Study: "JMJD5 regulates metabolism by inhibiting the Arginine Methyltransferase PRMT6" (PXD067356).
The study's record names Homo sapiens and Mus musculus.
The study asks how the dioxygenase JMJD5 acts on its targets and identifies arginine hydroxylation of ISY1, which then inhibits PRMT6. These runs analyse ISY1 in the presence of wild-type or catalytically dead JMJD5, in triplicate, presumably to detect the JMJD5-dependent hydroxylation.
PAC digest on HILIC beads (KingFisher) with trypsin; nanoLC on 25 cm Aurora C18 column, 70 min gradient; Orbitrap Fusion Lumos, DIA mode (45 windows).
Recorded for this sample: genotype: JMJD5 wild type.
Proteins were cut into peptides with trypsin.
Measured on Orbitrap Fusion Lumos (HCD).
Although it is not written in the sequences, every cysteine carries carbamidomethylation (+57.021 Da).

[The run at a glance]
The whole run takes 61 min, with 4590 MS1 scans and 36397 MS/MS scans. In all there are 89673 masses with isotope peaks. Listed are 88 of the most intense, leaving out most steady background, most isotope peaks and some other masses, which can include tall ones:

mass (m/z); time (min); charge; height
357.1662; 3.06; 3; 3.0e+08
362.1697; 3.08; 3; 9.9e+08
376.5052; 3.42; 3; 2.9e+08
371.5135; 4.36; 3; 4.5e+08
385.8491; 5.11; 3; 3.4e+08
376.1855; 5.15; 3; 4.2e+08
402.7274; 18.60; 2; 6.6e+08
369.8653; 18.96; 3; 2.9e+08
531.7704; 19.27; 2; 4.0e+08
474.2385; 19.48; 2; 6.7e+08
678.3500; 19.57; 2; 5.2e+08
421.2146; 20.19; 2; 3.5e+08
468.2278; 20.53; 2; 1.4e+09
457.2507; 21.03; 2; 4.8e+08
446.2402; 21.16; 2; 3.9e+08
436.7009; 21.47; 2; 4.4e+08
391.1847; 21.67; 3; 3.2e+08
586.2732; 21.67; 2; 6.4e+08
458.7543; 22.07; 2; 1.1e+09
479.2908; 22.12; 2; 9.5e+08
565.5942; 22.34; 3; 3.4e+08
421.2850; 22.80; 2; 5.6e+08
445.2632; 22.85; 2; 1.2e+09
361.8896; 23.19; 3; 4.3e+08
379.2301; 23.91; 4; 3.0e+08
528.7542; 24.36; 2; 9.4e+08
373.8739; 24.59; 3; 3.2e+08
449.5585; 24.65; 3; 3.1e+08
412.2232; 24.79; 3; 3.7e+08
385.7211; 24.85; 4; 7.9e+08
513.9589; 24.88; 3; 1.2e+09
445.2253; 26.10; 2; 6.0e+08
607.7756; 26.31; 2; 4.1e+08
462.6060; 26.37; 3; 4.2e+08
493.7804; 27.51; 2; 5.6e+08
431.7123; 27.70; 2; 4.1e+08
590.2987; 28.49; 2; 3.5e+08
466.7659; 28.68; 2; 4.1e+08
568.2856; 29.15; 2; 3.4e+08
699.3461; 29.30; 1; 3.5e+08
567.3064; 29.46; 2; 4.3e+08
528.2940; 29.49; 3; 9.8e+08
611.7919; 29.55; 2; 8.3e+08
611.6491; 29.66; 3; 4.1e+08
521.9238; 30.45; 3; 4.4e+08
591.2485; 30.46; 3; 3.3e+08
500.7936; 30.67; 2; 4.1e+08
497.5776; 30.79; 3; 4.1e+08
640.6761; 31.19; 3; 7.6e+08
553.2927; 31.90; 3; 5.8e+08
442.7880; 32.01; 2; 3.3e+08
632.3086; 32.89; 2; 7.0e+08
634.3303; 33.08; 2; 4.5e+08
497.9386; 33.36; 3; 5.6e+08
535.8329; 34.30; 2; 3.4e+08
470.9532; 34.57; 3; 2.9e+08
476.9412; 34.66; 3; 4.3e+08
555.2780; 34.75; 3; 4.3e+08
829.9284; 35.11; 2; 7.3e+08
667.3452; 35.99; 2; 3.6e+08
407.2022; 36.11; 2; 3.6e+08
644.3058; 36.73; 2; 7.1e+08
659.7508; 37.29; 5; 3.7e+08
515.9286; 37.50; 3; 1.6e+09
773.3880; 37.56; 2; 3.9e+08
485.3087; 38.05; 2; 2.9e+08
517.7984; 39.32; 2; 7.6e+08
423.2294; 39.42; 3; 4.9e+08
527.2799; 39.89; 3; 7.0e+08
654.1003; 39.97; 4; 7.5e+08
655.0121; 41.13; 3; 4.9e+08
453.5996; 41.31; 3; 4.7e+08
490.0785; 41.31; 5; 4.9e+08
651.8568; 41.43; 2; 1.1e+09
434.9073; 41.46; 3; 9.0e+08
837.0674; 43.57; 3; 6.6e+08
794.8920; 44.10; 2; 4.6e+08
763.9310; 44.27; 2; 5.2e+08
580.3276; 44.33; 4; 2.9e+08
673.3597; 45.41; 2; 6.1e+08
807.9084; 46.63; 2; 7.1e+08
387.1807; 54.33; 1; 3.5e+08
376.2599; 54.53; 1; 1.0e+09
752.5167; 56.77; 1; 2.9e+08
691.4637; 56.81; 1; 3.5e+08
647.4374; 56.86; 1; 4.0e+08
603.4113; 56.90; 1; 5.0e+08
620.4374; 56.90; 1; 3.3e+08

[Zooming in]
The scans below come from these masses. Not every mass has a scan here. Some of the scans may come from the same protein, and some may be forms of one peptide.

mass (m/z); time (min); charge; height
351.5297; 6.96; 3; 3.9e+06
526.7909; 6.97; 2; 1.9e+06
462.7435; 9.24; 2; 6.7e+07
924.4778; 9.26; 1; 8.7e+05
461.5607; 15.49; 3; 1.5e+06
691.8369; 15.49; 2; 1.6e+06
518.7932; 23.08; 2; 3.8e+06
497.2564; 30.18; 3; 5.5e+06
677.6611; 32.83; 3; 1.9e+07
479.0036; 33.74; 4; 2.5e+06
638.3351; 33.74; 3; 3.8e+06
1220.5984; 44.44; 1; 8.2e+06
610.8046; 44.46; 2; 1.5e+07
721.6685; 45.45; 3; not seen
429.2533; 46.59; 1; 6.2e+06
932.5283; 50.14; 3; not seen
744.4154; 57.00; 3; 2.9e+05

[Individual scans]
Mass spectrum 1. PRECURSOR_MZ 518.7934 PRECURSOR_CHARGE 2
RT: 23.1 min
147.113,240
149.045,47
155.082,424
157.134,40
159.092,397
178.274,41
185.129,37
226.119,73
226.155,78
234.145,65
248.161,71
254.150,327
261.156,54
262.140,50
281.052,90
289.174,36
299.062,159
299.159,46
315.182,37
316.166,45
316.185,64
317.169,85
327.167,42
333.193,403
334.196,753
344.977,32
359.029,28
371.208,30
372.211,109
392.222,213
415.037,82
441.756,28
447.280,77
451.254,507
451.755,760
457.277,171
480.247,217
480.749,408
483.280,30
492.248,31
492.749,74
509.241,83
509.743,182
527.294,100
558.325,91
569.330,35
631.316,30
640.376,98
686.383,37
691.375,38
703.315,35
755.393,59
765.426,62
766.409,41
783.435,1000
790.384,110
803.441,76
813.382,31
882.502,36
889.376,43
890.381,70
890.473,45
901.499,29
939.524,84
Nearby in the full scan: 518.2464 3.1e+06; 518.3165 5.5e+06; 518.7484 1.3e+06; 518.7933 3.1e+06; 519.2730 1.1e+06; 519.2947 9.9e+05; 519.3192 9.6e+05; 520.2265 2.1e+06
Peak labels: 147.113 y1 +K, 261.156 y2 +N, 457.277 y4 +PV, 558.325 y5 +T, 686.383 y6 +Q, 783.435 y7 +P, 392.222 y7(2+), 882.502 y8 +V, 441.756 y8(2+), 939.524 y9 +G, 155.082 b2 +PG, 254.150 b3 +V, 890.473 b9, 765.426 y7-H2O, 766.409 y7-NH3, 333.193 b4-H2O, 226.155 a3, 327.167 internal-PQT
Best hit: PGVPQTPVNK
Confidence in the match: firm, 99%
Protein: AF4/FMR2 family member 3 (AFF3, P51826)

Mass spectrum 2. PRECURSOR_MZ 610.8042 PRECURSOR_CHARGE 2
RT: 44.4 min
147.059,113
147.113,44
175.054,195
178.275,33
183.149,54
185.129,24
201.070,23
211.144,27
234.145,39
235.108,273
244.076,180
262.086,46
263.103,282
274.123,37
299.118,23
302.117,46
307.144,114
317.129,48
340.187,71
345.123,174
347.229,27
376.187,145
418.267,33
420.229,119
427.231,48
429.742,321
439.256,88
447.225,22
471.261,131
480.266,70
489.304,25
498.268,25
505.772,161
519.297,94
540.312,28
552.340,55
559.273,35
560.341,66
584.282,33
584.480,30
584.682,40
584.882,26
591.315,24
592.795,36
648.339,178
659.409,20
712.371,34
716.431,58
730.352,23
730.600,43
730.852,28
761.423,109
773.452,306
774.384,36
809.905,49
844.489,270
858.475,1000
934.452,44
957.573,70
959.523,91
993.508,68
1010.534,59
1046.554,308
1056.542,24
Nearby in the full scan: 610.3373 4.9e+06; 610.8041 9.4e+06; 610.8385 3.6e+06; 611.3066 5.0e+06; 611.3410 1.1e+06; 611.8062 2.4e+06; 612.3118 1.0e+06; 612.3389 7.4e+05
Peak labels: 147.113 y1 +K, 307.144 y2 +C, 420.229 y3 +L, 519.297 y4 +V, 648.339 y5 +E, 761.423 y6 +I, 858.475 y7 +P, 429.742 y7(2+), 959.523 y8 +T, 480.266 y8(2+), 1046.554 y9 +S, 175.054 b1 +(carb)-M, 262.086 b2 +S, 471.261 y8-H2O(2+), 244.076 b2-H2O, 345.123 b3-H2O, 147.059 a1, 183.149 internal-PI-CO, 211.144 internal-PI, 274.123 internal-LC, 340.187 internal-PIE, 439.256 internal-PIEV, 552.340 internal-PIEVL, 712.371 internal-PIEVLC
Best hit: (carb)-MSTPIEVLCK
Confidence in the match: good, 90%
Protein: Casein kinase I isoform delta (CSNK1D, P48730) (or a close relative)

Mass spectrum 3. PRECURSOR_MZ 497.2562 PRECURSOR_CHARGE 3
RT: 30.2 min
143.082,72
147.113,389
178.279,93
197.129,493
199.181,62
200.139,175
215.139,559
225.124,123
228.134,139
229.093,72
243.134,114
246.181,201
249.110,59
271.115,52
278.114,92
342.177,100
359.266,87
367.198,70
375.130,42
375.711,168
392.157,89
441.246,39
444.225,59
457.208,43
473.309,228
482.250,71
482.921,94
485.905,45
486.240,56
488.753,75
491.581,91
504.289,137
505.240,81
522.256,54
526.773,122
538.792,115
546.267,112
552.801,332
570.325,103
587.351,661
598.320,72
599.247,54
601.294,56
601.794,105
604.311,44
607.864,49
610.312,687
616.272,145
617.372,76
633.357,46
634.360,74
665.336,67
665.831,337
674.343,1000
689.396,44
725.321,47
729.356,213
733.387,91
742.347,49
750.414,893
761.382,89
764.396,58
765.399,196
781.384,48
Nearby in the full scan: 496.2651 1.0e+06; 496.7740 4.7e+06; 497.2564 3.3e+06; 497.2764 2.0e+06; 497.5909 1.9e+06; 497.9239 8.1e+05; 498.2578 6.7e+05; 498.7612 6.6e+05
Peak labels: 147.113 y1 +K, 504.289 y4 +NSR, 617.372 y5 +L, 552.801 y9(2+), 610.312 y10(2+) +D, 674.343 y11(2+) +Q, 143.082 b1 +(carb)-V, 457.208 b4 +QDA, 742.347 b6 +RE, 665.336 y11-H2O(2+), 665.831 y11-NH3(2+), 725.321 b6-NH3, 491.581 prec-NH3(3+)
Best hit: (carb)-VQDAREMLNSRK
Confidence in the match: good, 90%
Protein: Polymerase delta-interacting protein 3 (POLDIP3, Q9BY77)

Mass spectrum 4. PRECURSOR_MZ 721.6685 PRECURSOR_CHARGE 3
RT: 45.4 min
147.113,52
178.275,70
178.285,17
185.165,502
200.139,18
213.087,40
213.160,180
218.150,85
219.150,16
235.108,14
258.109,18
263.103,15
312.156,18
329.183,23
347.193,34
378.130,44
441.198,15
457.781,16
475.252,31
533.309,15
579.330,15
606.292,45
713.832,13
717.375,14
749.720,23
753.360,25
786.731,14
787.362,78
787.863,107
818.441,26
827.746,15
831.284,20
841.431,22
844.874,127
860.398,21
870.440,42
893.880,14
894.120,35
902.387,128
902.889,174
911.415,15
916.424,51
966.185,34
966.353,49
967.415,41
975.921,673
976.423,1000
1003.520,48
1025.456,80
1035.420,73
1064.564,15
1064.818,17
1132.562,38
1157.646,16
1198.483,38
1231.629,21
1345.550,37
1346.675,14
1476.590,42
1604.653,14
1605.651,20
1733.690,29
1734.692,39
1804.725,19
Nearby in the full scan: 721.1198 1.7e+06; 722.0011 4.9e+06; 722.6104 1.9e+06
Peak labels: 147.113 y1 +K, 218.150 y2 +A, 347.193 y3 +E, 606.292 y5 +MQ, 753.360 y6 +F, 916.424 y7 +Y, 787.362 y13(2+), 902.387 y15(2+) +DD, 975.921 y16(2+) +F, 1025.456 y17(2+) +V, 213.160 b2 +LV, 475.252 b4 +FD, 844.874 b14(2+), 200.139 y2-H2O, 329.183 y3-H2O, 893.880 y15-NH3(2+), 967.415 y16-NH3(2+), 185.165 a2, 235.108 internal-FD-CO, 258.109 internal-QE, 263.103 internal-FD, 378.130 internal-FDD, 787.863 y13(2+) isotope, 902.889 y15(2+) isotope, 976.423 y16(2+) isotope
Best hit: LVFDDMPRSADYFMQEAK
Confidence in the match: firm, 99%
Protein: AF4/FMR2 family member 3 (AFF3, P51826)

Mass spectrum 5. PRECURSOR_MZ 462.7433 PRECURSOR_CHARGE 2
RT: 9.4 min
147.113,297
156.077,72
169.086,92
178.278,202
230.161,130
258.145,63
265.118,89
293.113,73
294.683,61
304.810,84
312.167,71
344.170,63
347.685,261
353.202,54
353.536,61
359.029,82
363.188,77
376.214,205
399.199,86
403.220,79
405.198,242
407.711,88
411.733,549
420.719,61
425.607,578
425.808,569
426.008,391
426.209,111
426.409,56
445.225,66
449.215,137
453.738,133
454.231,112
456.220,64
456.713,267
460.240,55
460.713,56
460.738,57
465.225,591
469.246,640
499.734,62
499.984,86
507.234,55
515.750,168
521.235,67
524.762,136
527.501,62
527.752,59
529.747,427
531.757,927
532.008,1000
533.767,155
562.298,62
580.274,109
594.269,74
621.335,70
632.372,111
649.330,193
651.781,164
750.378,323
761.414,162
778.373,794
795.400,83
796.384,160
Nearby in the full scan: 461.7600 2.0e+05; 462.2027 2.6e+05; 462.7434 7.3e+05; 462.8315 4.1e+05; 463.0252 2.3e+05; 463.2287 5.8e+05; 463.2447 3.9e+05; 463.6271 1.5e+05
Peak labels: 147.113 y1 +K, 363.188 y3 +SE, 632.372 y5 +RI, 761.414 y6 +E, 293.113 b2 +YE, 449.215 b3 +R, 562.298 b4 +I, 649.330 b5 +S, 778.373 b6 +E, 258.145 y2-H2O, 265.118 a2, 621.335 a5, 750.378 a6, 453.738 prec-H2O(2+), 454.231 prec-NH3(2+)
Best hit: YERISEK
Confidence in the match: firm, 98%
Protein: Casein kinase I isoform delta (CSNK1D, P48730) (or a close relative)

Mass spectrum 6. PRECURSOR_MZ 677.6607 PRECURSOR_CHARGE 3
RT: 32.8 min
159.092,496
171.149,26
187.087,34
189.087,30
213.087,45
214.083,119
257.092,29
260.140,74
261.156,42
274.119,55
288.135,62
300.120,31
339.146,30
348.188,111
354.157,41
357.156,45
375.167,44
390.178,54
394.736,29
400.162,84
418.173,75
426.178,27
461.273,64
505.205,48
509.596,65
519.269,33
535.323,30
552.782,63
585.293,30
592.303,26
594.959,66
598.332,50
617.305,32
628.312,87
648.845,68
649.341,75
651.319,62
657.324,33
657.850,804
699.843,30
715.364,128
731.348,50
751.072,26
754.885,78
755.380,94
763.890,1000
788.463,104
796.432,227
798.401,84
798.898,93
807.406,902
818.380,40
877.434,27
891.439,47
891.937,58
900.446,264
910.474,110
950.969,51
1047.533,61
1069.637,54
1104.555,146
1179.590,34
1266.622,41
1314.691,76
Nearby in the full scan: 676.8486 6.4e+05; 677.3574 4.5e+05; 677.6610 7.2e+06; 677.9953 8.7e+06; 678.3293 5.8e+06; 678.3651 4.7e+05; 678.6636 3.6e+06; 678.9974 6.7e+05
Peak labels: nothing assigned
Best hit: no reliable match

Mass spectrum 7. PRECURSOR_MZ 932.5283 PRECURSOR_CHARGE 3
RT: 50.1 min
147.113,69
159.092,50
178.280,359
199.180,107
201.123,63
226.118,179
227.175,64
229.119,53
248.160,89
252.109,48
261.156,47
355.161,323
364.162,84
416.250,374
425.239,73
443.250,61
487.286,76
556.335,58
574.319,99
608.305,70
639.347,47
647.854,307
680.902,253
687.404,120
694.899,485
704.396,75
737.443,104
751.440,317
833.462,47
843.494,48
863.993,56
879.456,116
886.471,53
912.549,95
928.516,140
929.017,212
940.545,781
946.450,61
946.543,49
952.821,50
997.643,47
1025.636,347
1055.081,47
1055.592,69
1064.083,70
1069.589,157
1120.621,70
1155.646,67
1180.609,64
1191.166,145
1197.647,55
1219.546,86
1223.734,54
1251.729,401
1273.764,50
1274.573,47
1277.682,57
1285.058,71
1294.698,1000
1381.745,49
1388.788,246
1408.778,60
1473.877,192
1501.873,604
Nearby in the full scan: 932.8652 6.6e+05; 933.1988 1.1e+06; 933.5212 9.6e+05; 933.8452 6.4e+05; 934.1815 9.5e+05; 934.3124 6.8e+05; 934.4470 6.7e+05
Peak labels: 147.113 y1 +K, 248.160 y2 +T, 416.250 y4 +PA, 487.286 y5 +A, 574.319 y6 +S, 687.404 y7 +L, 843.494 y9 +GV, 940.545 y10 +P, 1069.589 y11 +E, 1197.647 y12 +Q, 1294.698 y13 +P, 647.854 y13(2+), 704.396 y14(2+) +L, 1064.083 y20(2+), 1120.621 y21(2+) +L, 229.119 b2 +ID, 443.250 b4 +LT, 556.335 b5 +L, 912.549 b8 +LSR, 1025.636 b9 +I, 1251.729 b11 +PE, 1388.788 b12 +H, 694.899 b12(2+), 1501.873 b13 +L, 751.440 b13(2+), 863.993 b15(2+) +PQ, 928.516 b16(2+) +E, 1055.081 b19(2+) +PGV, 1277.682 y13-NH3, 425.239 b4-H2O, 201.123 a2, 997.643 a9, 1223.734 a11, 1473.877 a13, 199.180 internal-LL-CO, 226.118 internal-PQ, 227.175 internal-LL, 355.161 internal-PQE, 364.162 internal-PEH, 608.305 internal-PQEPGV, 929.017 b16(2+) isotope
Best hit: IDLTLLSRIPEHLPQEPGVLSAPATK
Confidence in the match: firm, 99%
Protein: AF4/FMR2 family member 3 (AFF3, P51826)

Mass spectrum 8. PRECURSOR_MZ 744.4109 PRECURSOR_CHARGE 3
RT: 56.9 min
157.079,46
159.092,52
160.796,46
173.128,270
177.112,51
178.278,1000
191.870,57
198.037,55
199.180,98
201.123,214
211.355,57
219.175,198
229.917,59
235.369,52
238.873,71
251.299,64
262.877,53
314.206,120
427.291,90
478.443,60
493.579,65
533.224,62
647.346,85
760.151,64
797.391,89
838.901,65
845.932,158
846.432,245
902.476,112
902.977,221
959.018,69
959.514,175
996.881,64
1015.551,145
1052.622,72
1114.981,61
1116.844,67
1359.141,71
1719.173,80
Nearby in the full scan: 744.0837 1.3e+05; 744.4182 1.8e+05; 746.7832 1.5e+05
Peak labels: 647.346 y5, 845.932 y14(2+), 902.476 y15(2+) +L, 959.018 y16(2+) +L, 1015.551 y17(2+) +L, 201.123 b2 +TV, 314.206 b3 +L, 427.291 b4 +L, 173.128 a2, 846.432 y14(2+) isotope, 902.977 y15(2+) isotope, 959.514 y16(2+) isotope
Best hit: TVLLLADQMISRIEYIHSK isolated at M+1
Confidence in the match: good, 85%
Protein: Casein kinase I isoform delta (CSNK1D, P48730) (or a close relative)

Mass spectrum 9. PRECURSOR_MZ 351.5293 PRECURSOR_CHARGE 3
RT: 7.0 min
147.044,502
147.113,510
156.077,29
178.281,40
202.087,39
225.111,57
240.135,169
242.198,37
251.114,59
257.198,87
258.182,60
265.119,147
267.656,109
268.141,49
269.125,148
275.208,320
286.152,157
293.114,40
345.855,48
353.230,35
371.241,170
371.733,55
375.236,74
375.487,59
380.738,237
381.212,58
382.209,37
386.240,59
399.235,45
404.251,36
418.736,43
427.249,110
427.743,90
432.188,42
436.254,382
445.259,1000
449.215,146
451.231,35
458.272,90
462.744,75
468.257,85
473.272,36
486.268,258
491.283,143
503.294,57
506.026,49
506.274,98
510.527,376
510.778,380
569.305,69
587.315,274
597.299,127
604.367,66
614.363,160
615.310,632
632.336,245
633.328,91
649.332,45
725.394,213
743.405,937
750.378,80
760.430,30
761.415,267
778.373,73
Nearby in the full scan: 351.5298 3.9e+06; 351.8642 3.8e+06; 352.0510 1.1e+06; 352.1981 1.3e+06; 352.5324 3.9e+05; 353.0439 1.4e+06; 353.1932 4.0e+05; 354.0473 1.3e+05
Relative to scan 5, this peptide measures about 128.09 Da heavier. Recurring here: scan 5's b2, b3, b5, b6 and y1. Moved by the same mass: scan 5's y3 to 491.283 (y4 here).
Peak labels: 147.113 y1 +K, 275.208 y2 +K, 404.251 y3 +E, 491.283 y4 +S, 604.367 y5 +I, 380.738 y6(2+) +R, 445.259 y7(2+) +E, 293.114 b2 +YE, 449.215 b3 +R, 225.111 b3(2+), 649.332 b5 +IS, 778.373 b6 +E, 257.198 y2-H2O, 258.182 y2-NH3, 386.240 y3-H2O, 473.272 y4-H2O, 371.733 y6-H2O(2+), 436.254 y7-H2O(2+), 432.188 b3-NH3, 265.119 a2, 750.378 a6, 345.855 prec-NH3(3+), 399.235 internal-ERI, 486.268 internal-ERIS
Best hit: YERISEKK
Confidence in the match: firm, 99%
Protein: Casein kinase I isoform delta (CSNK1D, P48730) (or a close relative)

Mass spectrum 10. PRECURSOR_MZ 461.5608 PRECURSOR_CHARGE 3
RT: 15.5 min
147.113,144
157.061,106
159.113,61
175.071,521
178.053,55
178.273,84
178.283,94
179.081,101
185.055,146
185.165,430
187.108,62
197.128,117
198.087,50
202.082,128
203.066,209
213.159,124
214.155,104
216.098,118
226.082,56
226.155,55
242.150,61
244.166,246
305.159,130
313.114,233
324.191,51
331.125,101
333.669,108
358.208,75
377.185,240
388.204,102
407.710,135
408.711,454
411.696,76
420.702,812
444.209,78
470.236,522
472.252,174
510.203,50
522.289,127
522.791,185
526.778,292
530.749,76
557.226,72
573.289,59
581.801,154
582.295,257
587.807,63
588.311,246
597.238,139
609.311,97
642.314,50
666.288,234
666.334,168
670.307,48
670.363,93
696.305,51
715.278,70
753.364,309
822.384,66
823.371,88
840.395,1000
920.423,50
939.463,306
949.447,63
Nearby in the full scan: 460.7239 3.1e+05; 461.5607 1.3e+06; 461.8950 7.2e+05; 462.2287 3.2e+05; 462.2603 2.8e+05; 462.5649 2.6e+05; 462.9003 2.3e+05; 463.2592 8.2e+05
Peak labels: 147.113 y1 +K, 244.166 y2 +P, 358.208 y3 +N, 472.252 y4 +N, 609.311 y5 +H, 305.159 y5(2+), 666.334 y6 +G, 333.669 y6(2+), 753.364 y7 +S, 377.185 y7(2+), 840.395 y8 +S, 420.702 y8(2+), 939.463 y9 +V, 470.236 y9(2+), 526.778 y10(2+) +L, 203.066 b2 +DS, 331.125 b3 +Q, 444.209 b4 +L, 226.155 y2-H2O, 822.384 y8-H2O, 823.371 y8-NH3, 411.696 y8-H2O(2+), 581.801 y11-H2O(2+), 582.295 y11-NH3(2+), 185.055 b2-H2O, 313.114 b3-H2O, 175.071 a2, 159.113 internal-VS-CO, 185.165 internal-LV-CO, 187.108 internal-VS, 198.087 internal-SQ-H2O, 213.159 internal-LV, 214.155 internal-QL-CO, 216.098 internal-SQ, 242.150 internal-QL
Best hit: DSQLVSSGHNNPK
Confidence in the match: firm, 99%
Protein: AF4/FMR2 family member 3 (AFF3, P51826)

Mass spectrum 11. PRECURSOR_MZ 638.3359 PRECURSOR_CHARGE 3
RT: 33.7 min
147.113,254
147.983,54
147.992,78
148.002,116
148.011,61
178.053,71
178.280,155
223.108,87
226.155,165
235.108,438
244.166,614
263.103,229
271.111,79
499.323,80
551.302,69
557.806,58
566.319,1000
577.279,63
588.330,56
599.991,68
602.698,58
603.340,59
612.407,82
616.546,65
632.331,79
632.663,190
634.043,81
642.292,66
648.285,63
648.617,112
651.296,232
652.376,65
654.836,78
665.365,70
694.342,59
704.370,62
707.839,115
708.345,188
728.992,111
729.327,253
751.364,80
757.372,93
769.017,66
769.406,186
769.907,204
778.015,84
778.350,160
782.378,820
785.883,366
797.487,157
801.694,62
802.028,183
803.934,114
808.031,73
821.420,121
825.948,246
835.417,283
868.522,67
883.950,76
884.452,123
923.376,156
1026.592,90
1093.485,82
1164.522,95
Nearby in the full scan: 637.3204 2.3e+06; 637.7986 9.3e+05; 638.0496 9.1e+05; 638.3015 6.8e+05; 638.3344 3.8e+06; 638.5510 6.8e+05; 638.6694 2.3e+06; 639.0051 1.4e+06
Peak labels: 147.113 y1 +K, 244.166 y2 +P, 499.323 y5 +VGV, 612.407 y6 +L, 769.406 y14(2+), 825.948 y15(2+) +L, 599.991 y16(3+) +F, 263.103 b2 +DF, 1164.522 b10, 651.296 b11(2+) +H, 707.839 b12(2+) +L, 757.372 b13(2+) +V, 785.883 b14(2+) +G, 835.417 b15(2+) +V, 883.950 b16(2+) +P, 226.155 y2-H2O, 642.292 b11-H2O(2+), 235.108 a2, 632.331 prec-H2O(3+), 632.663 prec-NH3(3+), 708.345 b12(2+) isotope, 769.907 y14(2+) isotope, 884.452 b16(2+) isotope
Best hit: DFLTDRSNQSHLVGVPK
Confidence in the match: firm, 99%
Protein: AF4/FMR2 family member 3 (AFF3, P51826)

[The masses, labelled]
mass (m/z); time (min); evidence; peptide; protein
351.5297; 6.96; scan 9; YERISEKK; CSNK1D (or a close relative)
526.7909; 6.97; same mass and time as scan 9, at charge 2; YERISEKK; CSNK1D (or a close relative)
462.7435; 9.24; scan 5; YERISEK; CSNK1D (or a close relative)
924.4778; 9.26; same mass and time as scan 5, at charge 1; YERISEK; CSNK1D (or a close relative)
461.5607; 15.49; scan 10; DSQLVSSGHNNPK; AFF3
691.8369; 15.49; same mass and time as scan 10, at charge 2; DSQLVSSGHNNPK; AFF3
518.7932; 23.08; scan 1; PGVPQTPVNK; AFF3
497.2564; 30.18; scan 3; (carb)-VQDAREMLNSRK; POLDIP3
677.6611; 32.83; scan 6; unknown; -
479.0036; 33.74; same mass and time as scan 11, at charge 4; DFLTDRSNQSHLVGVPK; AFF3
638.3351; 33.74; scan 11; DFLTDRSNQSHLVGVPK; AFF3
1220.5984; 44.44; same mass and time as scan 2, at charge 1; (carb)-MSTPIEVLCK; CSNK1D (or a close relative)
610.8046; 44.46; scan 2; (carb)-MSTPIEVLCK; CSNK1D (or a close relative)
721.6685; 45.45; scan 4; LVFDDMPRSADYFMQEAK; AFF3
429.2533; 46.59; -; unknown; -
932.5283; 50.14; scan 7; IDLTLLSRIPEHLPQEPGVLSAPATK; AFF3
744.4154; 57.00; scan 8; TVLLLADQMISRIEYIHSK isolated at M+1; CSNK1D (or a close relative)

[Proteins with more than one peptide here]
- Scans 1, 4, 7, 10 and 11: 5 peptides of AF4/FMR2 family member 3 (AFF3, P51826). These scans cover residues 81-107, 335-347, 770-795 and 968-985 of its 1226 residues.
- Scans 2, 5, 8 and 9: 4 peptides of Casein kinase I isoform delta (CSNK1D, P48730). These scans cover residues 104-122 and 225-242 of its 415 residues. Each could also come from a close relative.